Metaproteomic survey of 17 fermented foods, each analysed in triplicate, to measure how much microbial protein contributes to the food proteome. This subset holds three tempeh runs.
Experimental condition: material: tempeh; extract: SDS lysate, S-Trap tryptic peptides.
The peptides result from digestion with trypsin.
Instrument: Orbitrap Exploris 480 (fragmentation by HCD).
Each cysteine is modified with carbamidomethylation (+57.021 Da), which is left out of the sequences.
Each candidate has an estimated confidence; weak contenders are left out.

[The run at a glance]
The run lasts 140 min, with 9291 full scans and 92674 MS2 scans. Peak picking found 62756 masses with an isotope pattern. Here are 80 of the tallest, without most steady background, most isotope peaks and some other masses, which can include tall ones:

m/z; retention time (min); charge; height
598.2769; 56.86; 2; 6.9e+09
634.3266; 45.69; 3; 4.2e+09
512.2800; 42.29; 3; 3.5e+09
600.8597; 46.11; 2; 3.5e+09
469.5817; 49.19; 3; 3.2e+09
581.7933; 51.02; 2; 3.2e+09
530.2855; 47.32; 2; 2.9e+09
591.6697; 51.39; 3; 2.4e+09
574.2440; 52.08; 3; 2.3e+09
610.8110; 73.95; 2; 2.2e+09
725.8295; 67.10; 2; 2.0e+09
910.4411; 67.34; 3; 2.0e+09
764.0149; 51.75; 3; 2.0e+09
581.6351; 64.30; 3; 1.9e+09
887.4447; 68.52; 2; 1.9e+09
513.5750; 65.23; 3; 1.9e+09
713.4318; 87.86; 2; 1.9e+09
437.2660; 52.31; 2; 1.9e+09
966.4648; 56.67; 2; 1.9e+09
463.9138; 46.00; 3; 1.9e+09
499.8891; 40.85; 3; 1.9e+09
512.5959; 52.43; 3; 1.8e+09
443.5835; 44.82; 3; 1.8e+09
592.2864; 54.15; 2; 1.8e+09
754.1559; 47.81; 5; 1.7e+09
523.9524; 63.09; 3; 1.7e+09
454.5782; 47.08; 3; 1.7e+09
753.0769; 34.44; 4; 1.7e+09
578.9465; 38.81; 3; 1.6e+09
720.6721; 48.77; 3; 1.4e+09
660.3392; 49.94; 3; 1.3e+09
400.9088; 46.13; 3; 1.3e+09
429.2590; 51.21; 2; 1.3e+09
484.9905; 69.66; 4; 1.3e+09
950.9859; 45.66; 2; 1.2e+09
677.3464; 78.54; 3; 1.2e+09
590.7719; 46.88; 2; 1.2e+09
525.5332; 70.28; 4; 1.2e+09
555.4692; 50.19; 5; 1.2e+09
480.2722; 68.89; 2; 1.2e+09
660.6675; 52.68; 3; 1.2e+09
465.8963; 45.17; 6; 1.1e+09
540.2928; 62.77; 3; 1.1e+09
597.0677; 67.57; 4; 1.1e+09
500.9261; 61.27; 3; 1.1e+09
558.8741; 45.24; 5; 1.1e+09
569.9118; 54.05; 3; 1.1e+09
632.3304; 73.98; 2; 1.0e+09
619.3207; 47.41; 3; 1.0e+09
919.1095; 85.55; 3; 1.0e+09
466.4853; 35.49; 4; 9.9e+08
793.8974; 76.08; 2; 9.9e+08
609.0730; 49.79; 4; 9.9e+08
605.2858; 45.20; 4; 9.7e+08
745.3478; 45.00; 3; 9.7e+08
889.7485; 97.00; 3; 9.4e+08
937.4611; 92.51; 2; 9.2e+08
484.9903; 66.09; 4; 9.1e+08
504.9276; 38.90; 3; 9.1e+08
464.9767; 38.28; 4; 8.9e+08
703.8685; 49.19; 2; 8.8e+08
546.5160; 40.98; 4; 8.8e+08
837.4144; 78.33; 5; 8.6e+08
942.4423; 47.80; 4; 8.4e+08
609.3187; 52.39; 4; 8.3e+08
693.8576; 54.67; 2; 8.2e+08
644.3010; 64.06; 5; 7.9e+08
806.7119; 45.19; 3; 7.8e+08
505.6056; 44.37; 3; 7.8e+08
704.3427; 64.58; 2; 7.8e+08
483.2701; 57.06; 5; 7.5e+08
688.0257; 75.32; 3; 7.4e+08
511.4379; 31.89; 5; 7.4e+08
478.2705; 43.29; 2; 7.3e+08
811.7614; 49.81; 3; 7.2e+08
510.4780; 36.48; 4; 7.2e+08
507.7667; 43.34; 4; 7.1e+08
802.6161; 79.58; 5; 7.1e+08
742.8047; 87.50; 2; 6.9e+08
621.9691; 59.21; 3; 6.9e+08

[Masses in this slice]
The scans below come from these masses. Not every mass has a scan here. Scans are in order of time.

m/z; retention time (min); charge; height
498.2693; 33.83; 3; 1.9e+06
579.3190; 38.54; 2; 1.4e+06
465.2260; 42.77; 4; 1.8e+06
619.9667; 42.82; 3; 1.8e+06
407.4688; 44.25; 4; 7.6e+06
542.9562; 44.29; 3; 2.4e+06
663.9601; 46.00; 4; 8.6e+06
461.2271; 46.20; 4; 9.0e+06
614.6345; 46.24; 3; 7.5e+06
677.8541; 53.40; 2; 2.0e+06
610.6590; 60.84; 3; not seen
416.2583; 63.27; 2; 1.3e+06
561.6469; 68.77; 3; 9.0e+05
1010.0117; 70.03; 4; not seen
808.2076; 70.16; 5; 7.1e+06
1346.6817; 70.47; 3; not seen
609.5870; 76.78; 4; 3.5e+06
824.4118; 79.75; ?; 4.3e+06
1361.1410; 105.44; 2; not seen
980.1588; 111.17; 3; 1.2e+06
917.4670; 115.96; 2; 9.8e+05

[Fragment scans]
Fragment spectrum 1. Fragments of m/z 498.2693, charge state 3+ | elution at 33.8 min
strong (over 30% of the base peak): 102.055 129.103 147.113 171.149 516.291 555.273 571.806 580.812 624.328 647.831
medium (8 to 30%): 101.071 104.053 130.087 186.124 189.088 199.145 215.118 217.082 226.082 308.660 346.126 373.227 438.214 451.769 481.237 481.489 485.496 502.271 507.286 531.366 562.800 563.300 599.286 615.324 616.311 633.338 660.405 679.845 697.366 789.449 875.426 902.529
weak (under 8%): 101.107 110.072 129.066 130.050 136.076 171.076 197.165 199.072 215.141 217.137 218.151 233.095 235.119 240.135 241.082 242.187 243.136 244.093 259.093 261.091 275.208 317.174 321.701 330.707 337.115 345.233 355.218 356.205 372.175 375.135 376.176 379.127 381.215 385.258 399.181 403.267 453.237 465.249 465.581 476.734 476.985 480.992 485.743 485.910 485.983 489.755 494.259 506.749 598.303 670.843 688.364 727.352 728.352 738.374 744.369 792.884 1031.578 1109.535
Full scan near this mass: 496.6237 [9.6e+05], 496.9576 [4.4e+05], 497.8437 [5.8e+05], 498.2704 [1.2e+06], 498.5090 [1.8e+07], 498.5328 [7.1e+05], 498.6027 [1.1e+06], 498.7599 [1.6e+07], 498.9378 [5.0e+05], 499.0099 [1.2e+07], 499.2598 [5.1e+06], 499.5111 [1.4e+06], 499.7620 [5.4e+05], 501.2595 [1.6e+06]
Assignments: 129.103 = y1-18; 647.831 = y11^2; 171.149 = a2; 102.055 = E immonium; 555.273 = y9^2; 147.113 = y1; 697.366 = y12^2; 130.087 = y1-17; 875.426 = y7; 199.145 = b2; 438.214 = y7^2; 1109.535 = y9; 465.581 = y12^3+i; 101.107 = K immonium; 136.076 = Y immonium; 218.151 = y2; 465.249 = y12^3; 688.364 = y12-18^2; 110.072 = H immonium; 738.374 = y6; 381.215 = y3; 506.749 = y8^2
Putative peptide: VVGKPHHEEVYAK (near certain, 99%)

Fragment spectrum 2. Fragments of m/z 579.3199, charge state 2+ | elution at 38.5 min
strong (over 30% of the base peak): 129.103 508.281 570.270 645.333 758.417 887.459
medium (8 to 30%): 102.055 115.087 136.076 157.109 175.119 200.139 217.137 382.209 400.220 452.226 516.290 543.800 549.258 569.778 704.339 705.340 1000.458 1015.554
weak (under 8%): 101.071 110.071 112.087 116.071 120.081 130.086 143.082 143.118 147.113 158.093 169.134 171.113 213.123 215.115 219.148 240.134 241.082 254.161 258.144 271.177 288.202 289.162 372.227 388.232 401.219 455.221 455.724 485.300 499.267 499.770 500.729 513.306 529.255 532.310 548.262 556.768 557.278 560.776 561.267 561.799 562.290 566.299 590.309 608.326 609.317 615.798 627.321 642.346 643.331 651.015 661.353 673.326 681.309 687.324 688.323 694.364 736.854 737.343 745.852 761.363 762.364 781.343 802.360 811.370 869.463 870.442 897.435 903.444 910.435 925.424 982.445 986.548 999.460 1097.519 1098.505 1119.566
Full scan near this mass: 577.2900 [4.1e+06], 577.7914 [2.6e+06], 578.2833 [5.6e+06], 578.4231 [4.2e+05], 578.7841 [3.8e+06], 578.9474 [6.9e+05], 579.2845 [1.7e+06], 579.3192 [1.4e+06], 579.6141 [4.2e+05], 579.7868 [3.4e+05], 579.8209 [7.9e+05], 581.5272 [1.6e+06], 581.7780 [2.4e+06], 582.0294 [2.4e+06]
Assignments: 887.459 = y7; 508.281 = y8^2; 758.417 = y6; 645.333 = y5; 175.119 = y1; 400.220 = b4; 543.800 = y9^2; 516.290 = y4; 157.109 = y1-18; 102.055 = E immonium; 1015.554 = y8; 115.087 = a2; 382.209 = b4-18; 112.087 = R-17 immonium; 513.306 = b5; 289.162 = y2; 143.082 = b2; 271.177 = b3; 499.770 = y8-17^2; 158.093 = y1-17; 642.346 = b6; 388.232 = y3; 101.071 = Q immonium; 499.267 = y4-17; 627.321 = y5-18; 372.227 = a4
Putative peptide: AAKELEQVNR (near certain, 99%)

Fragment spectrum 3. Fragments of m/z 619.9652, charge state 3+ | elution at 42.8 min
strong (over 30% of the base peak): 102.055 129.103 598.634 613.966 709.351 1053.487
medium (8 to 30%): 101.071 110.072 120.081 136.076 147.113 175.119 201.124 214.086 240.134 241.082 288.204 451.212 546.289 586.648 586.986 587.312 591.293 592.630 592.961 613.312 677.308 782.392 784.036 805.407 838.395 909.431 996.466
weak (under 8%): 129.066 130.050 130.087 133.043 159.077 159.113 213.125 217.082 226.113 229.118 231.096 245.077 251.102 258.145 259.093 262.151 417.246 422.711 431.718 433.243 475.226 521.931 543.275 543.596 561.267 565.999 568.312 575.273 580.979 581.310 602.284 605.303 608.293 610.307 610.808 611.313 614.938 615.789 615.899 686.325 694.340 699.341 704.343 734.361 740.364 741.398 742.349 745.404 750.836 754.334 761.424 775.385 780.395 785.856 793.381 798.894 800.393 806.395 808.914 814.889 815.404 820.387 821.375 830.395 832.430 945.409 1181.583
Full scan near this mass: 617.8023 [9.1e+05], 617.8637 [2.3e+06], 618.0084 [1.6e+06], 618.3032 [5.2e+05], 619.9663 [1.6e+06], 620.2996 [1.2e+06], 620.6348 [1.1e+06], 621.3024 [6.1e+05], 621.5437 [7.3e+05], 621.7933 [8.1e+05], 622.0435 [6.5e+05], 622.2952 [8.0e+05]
Assignments: 598.634 = p-64^3; 102.055 = E immonium; 1053.487 = y9; 709.351 = y5; 613.966 = p-18^3; 451.212 = b3; 838.395 = y6; 288.204 = y2; 677.308 = b5; 175.119 = y1; 909.431 = y7; 136.076 = Y immonium; 613.312 = b5-64; 120.081 = F immonium; 546.289 = y4; 996.466 = y8; 591.293 = y10^2; 805.407 = b6; 785.856 = b13^2; 226.113 = b3^2; 575.273 = b10^2; 422.711 = b7-18^2; 431.718 = b7^2; 704.343 = y12^2; 1181.583 = y10; 417.246 = y3; 820.387 = y6-18; 821.375 = y6-17
Putative peptide: RFM(ox)PEKGSAEYEELR (near certain, 99%)

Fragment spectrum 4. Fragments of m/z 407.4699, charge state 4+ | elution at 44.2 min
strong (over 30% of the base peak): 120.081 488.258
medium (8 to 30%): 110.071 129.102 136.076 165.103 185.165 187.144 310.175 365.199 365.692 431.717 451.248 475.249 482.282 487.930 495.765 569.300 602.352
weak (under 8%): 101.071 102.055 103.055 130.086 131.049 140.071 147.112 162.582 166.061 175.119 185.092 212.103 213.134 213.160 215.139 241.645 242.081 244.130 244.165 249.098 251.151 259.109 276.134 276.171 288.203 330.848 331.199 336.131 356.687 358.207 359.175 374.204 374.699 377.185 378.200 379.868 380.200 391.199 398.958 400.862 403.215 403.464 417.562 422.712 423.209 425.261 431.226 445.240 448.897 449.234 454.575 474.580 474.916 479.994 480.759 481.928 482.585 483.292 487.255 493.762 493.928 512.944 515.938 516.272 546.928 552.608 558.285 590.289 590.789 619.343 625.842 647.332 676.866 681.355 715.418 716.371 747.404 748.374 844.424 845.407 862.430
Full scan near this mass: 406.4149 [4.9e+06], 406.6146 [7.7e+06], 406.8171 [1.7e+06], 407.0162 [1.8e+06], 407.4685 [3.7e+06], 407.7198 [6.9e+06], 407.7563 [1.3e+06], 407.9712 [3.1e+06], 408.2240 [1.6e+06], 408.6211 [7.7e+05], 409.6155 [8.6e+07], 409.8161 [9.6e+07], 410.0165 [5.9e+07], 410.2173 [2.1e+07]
Assignments: 120.081 = F immonium; 431.717 = y7^2; 482.282 = y4; 365.692 = y6-17^2; 110.071 = H immonium; 569.300 = y9^2; 187.144 = internal-TL-28; 495.765 = y8^2; 451.248 = y11^3; 310.175 = y5^2; 619.343 = y5; 175.119 = y1; 862.430 = y7; 374.204 = y6^2; 276.134 = b2; 251.151 = internal-HL; 747.404 = y6; 625.842 = y10^2; 380.200 = y9^3+i; 101.071 = Q immonium; 425.261 = y3; 276.171 = internal-FK; 241.645 = y4^2; 215.139 = internal-TL; 379.868 = y9^3; 403.464 = p-17^4+i; 493.928 = y12^3; 417.562 = y10^3; 259.109 = b2-17; 423.209 = y7-17^2; 359.175 = b3-18; 244.130 = internal-KN(deam); 288.203 = y2; 403.215 = p-17^4; 377.185 = b3; 391.199 = internal-FKN(deam); 487.255 = y8-17^2; 213.134 = y3^2; 845.407 = y7-17; 330.848 = y8^3
Putative peptide: FQTLFKN(deam)QHGHLR (very likely, 95%); or FQTLFKNQ(deam)HGHLR (long shot, 5%)

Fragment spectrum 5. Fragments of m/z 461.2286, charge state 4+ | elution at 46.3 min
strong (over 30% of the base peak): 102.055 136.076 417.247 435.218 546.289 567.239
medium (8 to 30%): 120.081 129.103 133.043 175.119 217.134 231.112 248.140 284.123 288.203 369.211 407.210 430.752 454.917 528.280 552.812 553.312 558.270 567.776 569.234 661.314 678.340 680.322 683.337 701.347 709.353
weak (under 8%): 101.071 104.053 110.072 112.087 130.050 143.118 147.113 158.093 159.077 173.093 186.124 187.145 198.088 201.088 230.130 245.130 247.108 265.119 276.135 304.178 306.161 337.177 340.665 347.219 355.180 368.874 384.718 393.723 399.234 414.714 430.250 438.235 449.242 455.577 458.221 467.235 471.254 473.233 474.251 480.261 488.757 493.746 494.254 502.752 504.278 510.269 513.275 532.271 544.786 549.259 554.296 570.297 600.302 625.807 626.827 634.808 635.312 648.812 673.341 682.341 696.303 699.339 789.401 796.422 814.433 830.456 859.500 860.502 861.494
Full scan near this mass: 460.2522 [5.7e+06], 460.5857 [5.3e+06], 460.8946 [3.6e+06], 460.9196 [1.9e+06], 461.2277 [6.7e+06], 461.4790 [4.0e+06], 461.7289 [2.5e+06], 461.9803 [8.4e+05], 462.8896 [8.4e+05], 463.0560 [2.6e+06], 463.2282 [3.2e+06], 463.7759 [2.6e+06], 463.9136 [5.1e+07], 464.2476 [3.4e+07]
Against scan 3, this peptide measures about 15.99 Da lighter. The peaks in common include that scan's y1, y2, y3, y4 and y5. Moved by the same mass: scan 3's b3 to 435.218, b5 to 661.314.
Assignments: 136.076 = Y immonium; 102.055 = E immonium; 546.289 = y4; 435.218 = b3; 417.247 = y3; 175.119 = y1; 288.203 = y2; 661.314 = b5; 709.353 = y5; 528.280 = y4-18; 558.270 = b10-18^2; 120.081 = F immonium; 304.178 = b2; 502.752 = b9^2; 493.746 = b9-18^2; 467.235 = b8^2; 399.234 = y3-18; 504.278 = a4; 104.053 = M immonium; 158.093 = y1-17; 414.714 = b7-18^2; 355.180 = y5^2; 648.812 = b11^2; 532.271 = b4; 112.087 = R-17 immonium
Putative peptide: RFMPEKGSAEYEELR (near certain, 99%)

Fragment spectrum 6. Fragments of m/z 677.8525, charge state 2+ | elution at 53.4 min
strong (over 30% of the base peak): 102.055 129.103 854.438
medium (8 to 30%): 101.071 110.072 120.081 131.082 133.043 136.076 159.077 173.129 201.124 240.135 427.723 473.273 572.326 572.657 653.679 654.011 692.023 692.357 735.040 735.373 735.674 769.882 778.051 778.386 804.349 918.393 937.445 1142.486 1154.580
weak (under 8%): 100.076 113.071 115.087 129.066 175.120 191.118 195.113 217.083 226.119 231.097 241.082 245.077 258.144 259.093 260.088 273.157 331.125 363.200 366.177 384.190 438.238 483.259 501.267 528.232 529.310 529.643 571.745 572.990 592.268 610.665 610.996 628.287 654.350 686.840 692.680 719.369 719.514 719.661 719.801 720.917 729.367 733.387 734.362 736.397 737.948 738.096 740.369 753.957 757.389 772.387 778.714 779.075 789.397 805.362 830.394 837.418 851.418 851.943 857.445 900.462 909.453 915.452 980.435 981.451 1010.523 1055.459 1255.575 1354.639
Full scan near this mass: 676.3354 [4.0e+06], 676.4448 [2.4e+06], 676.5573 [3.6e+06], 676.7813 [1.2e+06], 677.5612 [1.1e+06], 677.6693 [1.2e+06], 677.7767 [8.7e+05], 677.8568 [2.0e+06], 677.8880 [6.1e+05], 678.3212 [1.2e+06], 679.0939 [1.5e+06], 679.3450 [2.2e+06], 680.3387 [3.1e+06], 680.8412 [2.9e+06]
Assignments: 854.438 = y7; 102.055 = E immonium; 427.723 = y7^2; 173.129 = a2; 473.273 = a6; 201.124 = b2; 240.135 = b3-18; 1154.580 = y11; 101.071 = Q immonium; 483.259 = b6-18; 757.389 = y6; 175.120 = y1; 384.190 = b5-18; 501.267 = b6; 258.144 = b3; 1010.523 = y9; 837.418 = y7-17
Putative peptide: SLGSGVPPEDIQR (near certain, 99%)
Probably co-isolated: ASGDYAIVISHNPDNDTSR [z=3] - 159.077 = b2; 331.125 = b4; 363.200 = y3; 592.268 = y5; 804.349 = y7; 918.393 = y8; 1055.459 = y9; 1142.486 = y10; 1255.575 = y11; 1354.639 = y12

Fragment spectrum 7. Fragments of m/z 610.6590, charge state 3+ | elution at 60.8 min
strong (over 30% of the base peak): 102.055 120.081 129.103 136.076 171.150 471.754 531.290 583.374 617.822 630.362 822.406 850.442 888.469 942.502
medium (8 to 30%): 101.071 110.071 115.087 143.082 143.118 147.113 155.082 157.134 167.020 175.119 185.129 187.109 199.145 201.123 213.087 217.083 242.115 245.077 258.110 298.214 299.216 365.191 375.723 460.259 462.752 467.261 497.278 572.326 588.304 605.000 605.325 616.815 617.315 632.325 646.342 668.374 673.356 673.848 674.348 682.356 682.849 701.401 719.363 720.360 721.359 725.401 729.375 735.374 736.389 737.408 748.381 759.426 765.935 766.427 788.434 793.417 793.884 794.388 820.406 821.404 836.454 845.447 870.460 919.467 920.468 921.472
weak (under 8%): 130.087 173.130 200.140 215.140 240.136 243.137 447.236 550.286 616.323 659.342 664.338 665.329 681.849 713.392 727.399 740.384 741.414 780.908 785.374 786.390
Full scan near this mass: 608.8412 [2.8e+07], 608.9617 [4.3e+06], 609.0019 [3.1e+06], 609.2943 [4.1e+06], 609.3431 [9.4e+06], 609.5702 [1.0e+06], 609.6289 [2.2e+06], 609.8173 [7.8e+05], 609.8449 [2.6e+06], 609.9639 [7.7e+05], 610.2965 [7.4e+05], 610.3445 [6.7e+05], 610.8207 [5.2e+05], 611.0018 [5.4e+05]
Assignments: 471.754 = y9^2; 102.055 = E immonium; 942.502 = y9; 888.469 = b8; 630.362 = y5; 531.290 = y4; 845.447 = y8; 646.342 = b6; 759.426 = b7; 175.119 = y1; 788.434 = y7; 462.752 = y9-18^2; 870.460 = b8-18; 701.401 = y6; 242.115 = internal-PGS; 741.414 = b7-18
Putative peptide: KTSLSELEPGSAVNLER (near certain, 99%)

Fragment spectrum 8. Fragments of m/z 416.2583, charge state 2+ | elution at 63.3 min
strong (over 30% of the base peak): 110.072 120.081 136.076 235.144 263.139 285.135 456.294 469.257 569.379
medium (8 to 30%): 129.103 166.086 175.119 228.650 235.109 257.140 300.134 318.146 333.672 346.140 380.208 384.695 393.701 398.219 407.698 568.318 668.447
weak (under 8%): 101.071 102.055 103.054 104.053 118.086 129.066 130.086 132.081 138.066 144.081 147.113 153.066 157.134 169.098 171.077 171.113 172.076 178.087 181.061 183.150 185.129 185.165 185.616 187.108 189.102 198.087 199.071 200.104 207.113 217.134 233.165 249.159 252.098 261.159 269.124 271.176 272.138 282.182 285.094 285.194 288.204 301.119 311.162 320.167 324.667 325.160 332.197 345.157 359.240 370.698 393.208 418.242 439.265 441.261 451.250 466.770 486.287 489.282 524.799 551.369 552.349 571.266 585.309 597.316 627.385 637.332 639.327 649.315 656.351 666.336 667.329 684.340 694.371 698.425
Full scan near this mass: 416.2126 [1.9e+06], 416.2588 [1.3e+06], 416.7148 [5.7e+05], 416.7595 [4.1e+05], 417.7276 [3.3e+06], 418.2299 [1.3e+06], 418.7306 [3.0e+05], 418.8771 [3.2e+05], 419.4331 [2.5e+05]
Assignments: 456.294 = y4; 569.379 = y5; 235.144 = a2; 136.076 = Y immonium; 263.139 = b2; 228.650 = y4^2; 668.447 = y6; 175.119 = y1; 285.194 = y5^2; 359.240 = y3; 439.265 = y4-17; 552.349 = y5-17; 282.182 = internal-LPA; 271.176 = y2-17; 288.204 = y2
Putative peptide: YVLPAIR (near certain, 99%)

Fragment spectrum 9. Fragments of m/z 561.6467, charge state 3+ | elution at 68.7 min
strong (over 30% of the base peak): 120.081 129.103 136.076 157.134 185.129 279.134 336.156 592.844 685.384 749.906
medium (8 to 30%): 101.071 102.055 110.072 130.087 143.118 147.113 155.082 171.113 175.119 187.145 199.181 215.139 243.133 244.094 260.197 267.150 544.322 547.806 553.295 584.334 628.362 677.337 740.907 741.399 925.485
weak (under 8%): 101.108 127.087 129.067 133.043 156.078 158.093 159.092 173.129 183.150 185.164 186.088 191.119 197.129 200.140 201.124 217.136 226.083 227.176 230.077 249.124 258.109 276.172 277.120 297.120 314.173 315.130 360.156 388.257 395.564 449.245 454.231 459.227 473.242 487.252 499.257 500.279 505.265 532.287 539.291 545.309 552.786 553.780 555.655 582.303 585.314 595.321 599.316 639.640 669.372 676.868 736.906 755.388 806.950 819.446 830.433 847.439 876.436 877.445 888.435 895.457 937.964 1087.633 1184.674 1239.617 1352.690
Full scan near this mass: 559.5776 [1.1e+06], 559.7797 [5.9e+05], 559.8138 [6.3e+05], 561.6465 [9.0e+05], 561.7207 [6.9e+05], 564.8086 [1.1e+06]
Assignments: 157.134 = a2; 129.103 = y1-18; 592.844 = y11^2; 749.906 = y14^2; 120.081 = F immonium; 185.129 = b2; 685.384 = y13^2; 147.113 = y1; 102.055 = E immonium; 143.118 = internal-IG-28; 628.362 = y12^2; 741.399 = y14-17^2; 544.322 = y10^2; 215.139 = internal-LE-28; 130.087 = y1-17; 101.071 = internal-GA-28; 740.907 = y14-18^2; 260.197 = y2; 243.133 = internal-LE; 584.334 = y11-17^2; 171.113 = internal-IG; 244.094 = internal-EN; 388.257 = y4; 226.083 = internal-EN-18; 315.130 = internal-ENA; 129.067 = internal-GA; 532.287 = internal-RDFI; 1352.690 = b13; 1184.674 = y11; 158.093 = internal-NA-28; 499.257 = b5; 1087.633 = y10; 186.088 = internal-NA; 314.173 = b3; 297.120 = internal-ENA-18; 676.868 = y13-17^2; 101.108 = K immonium
Putative peptide: ALENAPPARDFIGALK (near certain, 99%)

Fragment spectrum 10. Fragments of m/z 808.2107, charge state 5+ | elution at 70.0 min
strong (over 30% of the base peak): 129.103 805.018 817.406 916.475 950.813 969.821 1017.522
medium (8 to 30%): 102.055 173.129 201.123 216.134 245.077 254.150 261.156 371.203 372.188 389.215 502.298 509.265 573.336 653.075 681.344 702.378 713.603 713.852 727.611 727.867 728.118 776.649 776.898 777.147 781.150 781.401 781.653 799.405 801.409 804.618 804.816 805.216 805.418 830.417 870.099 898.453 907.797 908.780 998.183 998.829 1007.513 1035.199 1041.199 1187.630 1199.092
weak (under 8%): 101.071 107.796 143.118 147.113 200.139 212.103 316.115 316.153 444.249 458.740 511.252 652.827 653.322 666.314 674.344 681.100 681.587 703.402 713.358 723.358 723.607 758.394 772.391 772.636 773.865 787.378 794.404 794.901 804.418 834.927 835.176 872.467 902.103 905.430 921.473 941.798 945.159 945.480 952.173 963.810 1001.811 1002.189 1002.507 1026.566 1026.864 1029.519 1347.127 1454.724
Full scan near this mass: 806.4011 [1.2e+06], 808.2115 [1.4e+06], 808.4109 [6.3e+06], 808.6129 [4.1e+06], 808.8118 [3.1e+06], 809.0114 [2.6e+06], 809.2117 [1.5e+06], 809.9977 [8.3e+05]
Assignments: 817.406 = y7; 969.821 = b26^3; 916.475 = y8; 1017.522 = y9; 129.103 = y1-18; 805.018 = p-17^5+i; 950.813 = b25^3; 804.816 = p-17^5; 1007.513 = b27^3; 870.099 = b23^3; 907.797 = b24^3; 702.378 = y6; 805.216 = p-17^5+2i; 502.298 = y4; 573.336 = y5; 173.129 = internal-TV-28; 216.134 = b2; 261.156 = y2; 389.215 = y3; 804.618 = p-18^5; 1199.092 = b21^2; 102.055 = E immonium; 1041.199 = b28^3; 201.123 = internal-TV; 805.418 = p-17^5+3i; 372.188 = y3-17; 898.453 = y8-18; 799.405 = y7-18; 830.417 = b15^2; 1187.630 = y11; 509.265 = y9^2; 245.077 = internal-DE; 371.203 = y3-18; 758.394 = b7; 147.113 = y1; 316.115 = internal-DEA; 458.740 = y8^2; 772.391 = y14^2; 101.071 = Q immonium; 444.249 = b4; 511.252 = internal-PNLEG; 316.153 = internal-LDS; 773.865 = b14^2; 212.103 = internal-PN; 666.314 = b12^2; 921.473 = b8
Putative peptide: SKLDSQVYGDHTSQITKEHLEPNLEGLTVDEAIQNK (near certain, 99%)

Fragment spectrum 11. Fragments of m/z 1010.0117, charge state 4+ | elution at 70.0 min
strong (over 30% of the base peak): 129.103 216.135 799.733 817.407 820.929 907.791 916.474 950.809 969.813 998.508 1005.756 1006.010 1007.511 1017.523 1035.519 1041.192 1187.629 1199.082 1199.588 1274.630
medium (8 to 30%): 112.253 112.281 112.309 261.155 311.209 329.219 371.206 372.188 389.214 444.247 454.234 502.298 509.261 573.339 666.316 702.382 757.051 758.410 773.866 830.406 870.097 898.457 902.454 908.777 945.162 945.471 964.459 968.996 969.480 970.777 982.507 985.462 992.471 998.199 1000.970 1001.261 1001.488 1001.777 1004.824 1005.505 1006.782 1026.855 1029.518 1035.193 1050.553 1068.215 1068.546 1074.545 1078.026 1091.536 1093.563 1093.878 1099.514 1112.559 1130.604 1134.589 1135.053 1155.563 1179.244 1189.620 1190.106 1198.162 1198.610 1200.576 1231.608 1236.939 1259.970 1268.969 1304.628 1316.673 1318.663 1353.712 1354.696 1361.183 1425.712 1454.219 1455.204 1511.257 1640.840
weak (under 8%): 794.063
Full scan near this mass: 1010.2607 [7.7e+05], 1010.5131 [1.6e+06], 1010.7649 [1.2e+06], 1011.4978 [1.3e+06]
Same neutral mass as scan 10, in a different charge state and at about the same time. The peaks in common include that scan's y4, y5, y6, y7, y8, y9, y9^2 and y11.
Assignments: 1006.010 = p-17^4+i; 1017.523 = y9; 1199.588 = b21^2+i; 817.407 = y7; 129.103 = y1-18; 1005.756 = p-17^4; 1187.629 = y11; 916.474 = y8; 216.135 = b2; 950.809 = b25^3; 1007.511 = b27^3; 1199.082 = b21^2; 799.733 = b21^3; 969.813 = b26^3; 820.929 = y15^2; 907.791 = b24^3; 1274.630 = y34^3; 1041.192 = b28^3; 389.214 = y3; 1316.673 = y12; 1005.505 = p-18^4; 1640.840 = y15; 702.382 = y6; 261.155 = y2; 870.097 = b23^3; 1198.610 = y32^3; 444.247 = b4; 573.339 = y5; 1236.939 = y33^3; 830.406 = b15^2; 502.298 = y4; 1425.712 = b25^2; 1000.970 = b18-17^2; 1189.620 = y21^2; 1155.563 = b31^3; 1179.244 = b32^3; 666.316 = b12^2; 1134.589 = b20^2; 1130.604 = y10; 329.219 = b3; 311.209 = b3-18; 1304.628 = b23^2; 1454.219 = b26^2; 758.410 = b7; 898.457 = y8-18; 1112.559 = b30^3; 372.188 = y3-17; 1093.878 = y29^3; 371.206 = y3-18; 1078.026 = b19^2; 773.866 = b14^2; 454.234 = internal-LEPN; 1361.183 = b24^2; 1353.712 = y24^2; 509.261 = y9^2
Putative peptide: SKLDSQVYGDHTSQITKEHLEPNLEGLTVDEAIQNK (near certain, 99%)

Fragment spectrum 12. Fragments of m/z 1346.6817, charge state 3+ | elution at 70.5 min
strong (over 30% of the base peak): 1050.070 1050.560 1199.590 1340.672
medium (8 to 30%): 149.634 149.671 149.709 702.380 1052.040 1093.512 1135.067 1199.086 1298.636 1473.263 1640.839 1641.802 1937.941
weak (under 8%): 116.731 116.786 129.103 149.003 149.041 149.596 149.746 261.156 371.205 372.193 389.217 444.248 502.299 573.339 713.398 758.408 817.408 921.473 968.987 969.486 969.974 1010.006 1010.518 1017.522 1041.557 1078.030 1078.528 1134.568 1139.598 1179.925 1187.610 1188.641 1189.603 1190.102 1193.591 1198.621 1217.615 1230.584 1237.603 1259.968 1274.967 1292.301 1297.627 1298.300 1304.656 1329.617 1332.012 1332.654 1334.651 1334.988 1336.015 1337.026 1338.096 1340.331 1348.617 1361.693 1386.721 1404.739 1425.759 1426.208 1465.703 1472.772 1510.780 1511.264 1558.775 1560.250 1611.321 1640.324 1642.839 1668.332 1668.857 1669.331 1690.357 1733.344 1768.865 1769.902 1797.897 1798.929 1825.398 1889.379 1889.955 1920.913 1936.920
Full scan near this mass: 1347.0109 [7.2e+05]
Relative to scan 11, the neutral mass is about 1.01 Da heavier. Recurring here: that scan's y4, y5, y6, y7, y9, y11, y15 and y21^2. Moved by the same mass, divided by the ion's charge: scan 11's b19^2 to 1078.528, b20^2 to 1135.067, b21^2 to 1199.590, b24^2 to 1361.693, b25^2 to 1426.208.
Assignments: 1199.590 = b21^2; 1340.672 = p-18^3; 1473.263 = y26^2; 1640.839 = y15; 1093.512 = b10; 1135.067 = b20^2; 1937.941 = b35-17^2; 702.380 = y6; 1298.636 = y12-18; 444.248 = b4; 389.217 = y3; 1668.857 = b30^2; 1426.208 = b25^2; 1187.610 = y11; 1797.897 = y32^2; 1825.398 = b33^2; 1078.528 = b19^2; 261.156 = y2; 1274.967 = y34^3; 1190.102 = y21^2+i; 1769.902 = y16; 1511.264 = b27^2; 758.408 = b7; 817.408 = y7; 129.103 = y1-18; 1733.344 = b31^2; 1889.955 = b17; 1010.518 = y18^2; 921.473 = b8; 573.339 = y5; 1361.693 = b24^2; 1690.357 = y30^2; 1017.522 = y9; 1768.865 = b32^2; 1611.321 = b29^2; 1404.739 = y25^2; 1189.603 = y21^2; 371.205 = y3-18; 1010.006 = b18^2; 502.299 = y4; 1230.584 = b11; 372.193 = y3-17
Putative peptide: SKLDSQVYGDHTSQ(deam)ITKEHLEPNLEGLTVDEAIQNK (likely, 70%); or SKLDSQVYGDHTSQITKEHLEPNLEGLTVDEAIQNK selected as M+1 (long shot, 5%)

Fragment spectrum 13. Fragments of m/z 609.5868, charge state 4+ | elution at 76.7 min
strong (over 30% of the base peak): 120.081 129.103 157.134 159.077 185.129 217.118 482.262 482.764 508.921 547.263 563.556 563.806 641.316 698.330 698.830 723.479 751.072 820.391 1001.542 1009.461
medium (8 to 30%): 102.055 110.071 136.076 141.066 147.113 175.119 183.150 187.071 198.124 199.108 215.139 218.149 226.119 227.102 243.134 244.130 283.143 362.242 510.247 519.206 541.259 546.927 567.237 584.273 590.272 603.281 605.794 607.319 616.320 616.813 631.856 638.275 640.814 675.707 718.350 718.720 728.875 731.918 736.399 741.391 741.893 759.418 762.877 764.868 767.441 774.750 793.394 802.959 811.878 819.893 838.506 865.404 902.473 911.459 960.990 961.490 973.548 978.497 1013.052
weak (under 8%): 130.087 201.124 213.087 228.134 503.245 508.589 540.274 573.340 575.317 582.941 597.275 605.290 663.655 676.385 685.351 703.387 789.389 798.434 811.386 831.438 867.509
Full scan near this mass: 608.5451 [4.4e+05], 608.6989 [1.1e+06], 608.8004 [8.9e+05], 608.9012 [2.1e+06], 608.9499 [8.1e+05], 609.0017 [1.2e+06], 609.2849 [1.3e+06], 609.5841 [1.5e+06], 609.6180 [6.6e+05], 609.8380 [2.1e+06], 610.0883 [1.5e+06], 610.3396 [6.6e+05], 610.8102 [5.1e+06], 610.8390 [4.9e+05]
Assignments: 751.072 = y21^3; 129.103 = y1-18; 563.806 = y21^4+i; 157.134 = a2; 563.556 = y21^4; 723.479 = y7; 185.129 = b2; 902.473 = b8; 110.071 = H immonium; 102.055 = E immonium; 362.242 = y7^2; 136.076 = Y immonium; 147.113 = y1; 675.707 = y19^3; 838.506 = y8; 802.959 = y16^2; 718.720 = y20^3; 631.856 = y12^2; 218.149 = y2; 767.441 = y15^2; 774.750 = y22^3; 1013.052 = y19^2; 731.918 = y14^2; 519.206 = internal-PEYE; 575.317 = y11^2; 130.087 = y1-17; 201.124 = y2-17
Putative peptide: LAPEYEKAASILSSHDPPVVLAK (near certain, 99%)

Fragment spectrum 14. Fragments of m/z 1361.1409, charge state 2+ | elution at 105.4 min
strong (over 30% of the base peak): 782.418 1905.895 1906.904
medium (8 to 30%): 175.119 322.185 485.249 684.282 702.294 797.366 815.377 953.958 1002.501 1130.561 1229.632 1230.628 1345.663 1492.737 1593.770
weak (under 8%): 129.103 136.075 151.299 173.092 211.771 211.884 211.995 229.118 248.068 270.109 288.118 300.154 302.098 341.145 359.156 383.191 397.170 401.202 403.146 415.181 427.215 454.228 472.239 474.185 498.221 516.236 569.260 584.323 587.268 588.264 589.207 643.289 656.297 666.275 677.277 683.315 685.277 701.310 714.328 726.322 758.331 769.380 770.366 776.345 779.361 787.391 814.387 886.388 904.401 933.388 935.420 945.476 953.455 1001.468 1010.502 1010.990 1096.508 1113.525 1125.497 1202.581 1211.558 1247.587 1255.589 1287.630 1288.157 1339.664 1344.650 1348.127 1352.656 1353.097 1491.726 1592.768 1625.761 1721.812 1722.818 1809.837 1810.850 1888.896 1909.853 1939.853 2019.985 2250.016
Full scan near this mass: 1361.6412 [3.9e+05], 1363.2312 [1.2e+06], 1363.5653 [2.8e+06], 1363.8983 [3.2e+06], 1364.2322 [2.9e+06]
Assignments: 1906.904 = y16+i; 782.418 = y6; 1905.895 = y16; 702.294 = b7; 485.249 = y3; 1002.501 = y8; 1130.561 = y9; 953.958 = y16^2+i; 797.366 = b8-18; 1230.628 = y10+i; 1593.770 = y13+i; 815.377 = b8; 684.282 = b7-18; 1492.737 = y12+i; 322.185 = y2; 1229.632 = y10; 175.119 = y1; 1345.663 = y11+i; 945.476 = y7; 1344.650 = y11; 1592.768 = y13; 454.228 = b5-18; 383.191 = b4-18; 472.239 = b5; 300.154 = b3; 401.202 = b4; 1491.726 = y12; 359.156 = internal-DATA; 677.277 = internal-PSETFD; 587.268 = b6; 415.181 = internal-AN(deam)DI; 403.146 = internal-TAN(deam)D; 569.260 = b6-18; 229.118 = b2; 302.098 = internal-AN(deam)D; 584.323 = y4; 1722.818 = y14+i; 953.455 = y16^2; 270.109 = internal-DAT-18; 1113.525 = y9-17; 136.075 = Y immonium; 1721.812 = y14; 173.092 = internal-AT; 288.118 = internal-DAT; 427.215 = internal-IPSE
Putative peptide: LDATAN(deam)DIPSETFDVQGYPTVYFR selected as M+1 (very likely, 90%)

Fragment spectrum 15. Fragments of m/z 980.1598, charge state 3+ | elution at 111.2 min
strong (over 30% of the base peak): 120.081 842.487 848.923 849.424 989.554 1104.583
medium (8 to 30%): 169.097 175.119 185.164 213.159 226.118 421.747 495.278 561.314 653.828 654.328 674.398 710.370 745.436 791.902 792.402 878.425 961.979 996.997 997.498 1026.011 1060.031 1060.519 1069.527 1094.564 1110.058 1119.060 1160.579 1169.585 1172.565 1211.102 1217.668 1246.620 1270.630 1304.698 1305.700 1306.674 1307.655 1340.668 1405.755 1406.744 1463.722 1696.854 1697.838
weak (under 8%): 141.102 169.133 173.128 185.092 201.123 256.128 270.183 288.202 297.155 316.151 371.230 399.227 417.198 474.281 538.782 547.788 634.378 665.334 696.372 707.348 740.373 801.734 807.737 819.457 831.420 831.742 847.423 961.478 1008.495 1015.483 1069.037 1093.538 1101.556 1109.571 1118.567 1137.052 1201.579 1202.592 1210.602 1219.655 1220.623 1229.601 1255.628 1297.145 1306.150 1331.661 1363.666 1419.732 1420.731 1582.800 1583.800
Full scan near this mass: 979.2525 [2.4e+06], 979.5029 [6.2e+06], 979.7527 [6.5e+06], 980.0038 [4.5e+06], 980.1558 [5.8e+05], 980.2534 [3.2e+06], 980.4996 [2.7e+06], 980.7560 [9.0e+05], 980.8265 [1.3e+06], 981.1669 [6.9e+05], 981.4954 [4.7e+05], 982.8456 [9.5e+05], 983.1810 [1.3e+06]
Assignments: 120.081 = F immonium; 1270.630 = y23^2; 185.164 = a2; 878.425 = y8; 213.159 = b2; 1211.102 = b22^2+i; 1172.565 = y21^2; 270.183 = b3; 1202.592 = y10+i; 1015.483 = y9; 1137.052 = b21^2; 1201.579 = y10; 1008.495 = y17^2; 1363.666 = y25^2; 1093.538 = y19^2; 201.123 = y2-17; 1420.731 = b15-18; 399.227 = b4; 1210.602 = b22^2; 371.230 = a4
Putative peptide: VIGEPVASGLALDESWLWHPDFETAAK (very likely, 90%)
Probably co-isolated: LRHNIGQTSSPDIYNPQAGSVTTATSLDFPALSWLR [z=4] - 175.119 = y1; 288.202 = y2; 474.281 = y3; 561.314 = y4; 634.378 = b5; 674.398 = y5; 745.436 = y6; 819.457 = b7; 842.487 = y7; 989.554 = y8; 1104.583 = y9; 1217.668 = y10; 1304.698 = y11; 1405.755 = y12; 1419.732 = b13; 1582.800 = b14; 1696.854 = b15

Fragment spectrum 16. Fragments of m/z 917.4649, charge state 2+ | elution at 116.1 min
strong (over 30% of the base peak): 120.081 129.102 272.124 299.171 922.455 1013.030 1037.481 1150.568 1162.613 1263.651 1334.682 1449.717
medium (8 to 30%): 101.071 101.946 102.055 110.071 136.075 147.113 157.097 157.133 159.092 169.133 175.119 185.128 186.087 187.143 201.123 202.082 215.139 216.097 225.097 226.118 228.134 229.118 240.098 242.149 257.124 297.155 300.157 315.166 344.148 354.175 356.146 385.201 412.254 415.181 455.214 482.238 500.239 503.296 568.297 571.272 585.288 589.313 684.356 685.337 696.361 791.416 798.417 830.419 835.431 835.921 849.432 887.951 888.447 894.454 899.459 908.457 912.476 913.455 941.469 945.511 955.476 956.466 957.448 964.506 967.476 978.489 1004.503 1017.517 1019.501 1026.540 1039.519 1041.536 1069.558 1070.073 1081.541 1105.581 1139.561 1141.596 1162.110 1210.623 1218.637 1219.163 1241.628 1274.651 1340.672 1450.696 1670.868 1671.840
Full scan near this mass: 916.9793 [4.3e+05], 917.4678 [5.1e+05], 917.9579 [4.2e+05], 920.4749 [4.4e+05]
Assignments: -
Putative peptide: unidentified

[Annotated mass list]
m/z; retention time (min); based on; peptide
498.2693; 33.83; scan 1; VVGKPHHEEVYAK
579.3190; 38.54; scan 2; AAKELEQVNR
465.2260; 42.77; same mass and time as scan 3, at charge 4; RFM(ox)PEKGSAEYEELR
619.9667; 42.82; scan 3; RFM(ox)PEKGSAEYEELR
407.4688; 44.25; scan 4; FQTLFKN(deam)QHGHLR (site uncertain)
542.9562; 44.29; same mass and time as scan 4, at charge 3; FQTLFKN(deam)QHGHLR (site uncertain)
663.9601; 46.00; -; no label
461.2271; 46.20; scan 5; RFMPEKGSAEYEELR
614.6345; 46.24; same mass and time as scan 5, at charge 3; RFMPEKGSAEYEELR
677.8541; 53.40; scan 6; SLGSGVPPEDIQR
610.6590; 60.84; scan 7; KTSLSELEPGSAVNLER
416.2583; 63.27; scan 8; YVLPAIR
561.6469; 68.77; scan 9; ALENAPPARDFIGALK
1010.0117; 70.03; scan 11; SKLDSQVYGDHTSQITKEHLEPNLEGLTVDEAIQNK
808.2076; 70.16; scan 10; SKLDSQVYGDHTSQITKEHLEPNLEGLTVDEAIQNK
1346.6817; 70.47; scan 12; SKLDSQVYGDHTSQ(deam)ITKEHLEPNLEGLTVDEAIQNK (uncertain)
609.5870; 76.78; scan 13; LAPEYEKAASILSSHDPPVVLAK
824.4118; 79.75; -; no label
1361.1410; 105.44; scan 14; LDATAN(deam)DIPSETFDVQGYPTVYFR selected as M+1
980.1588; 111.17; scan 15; VIGEPVASGLALDESWLWHPDFETAAK
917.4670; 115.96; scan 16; no label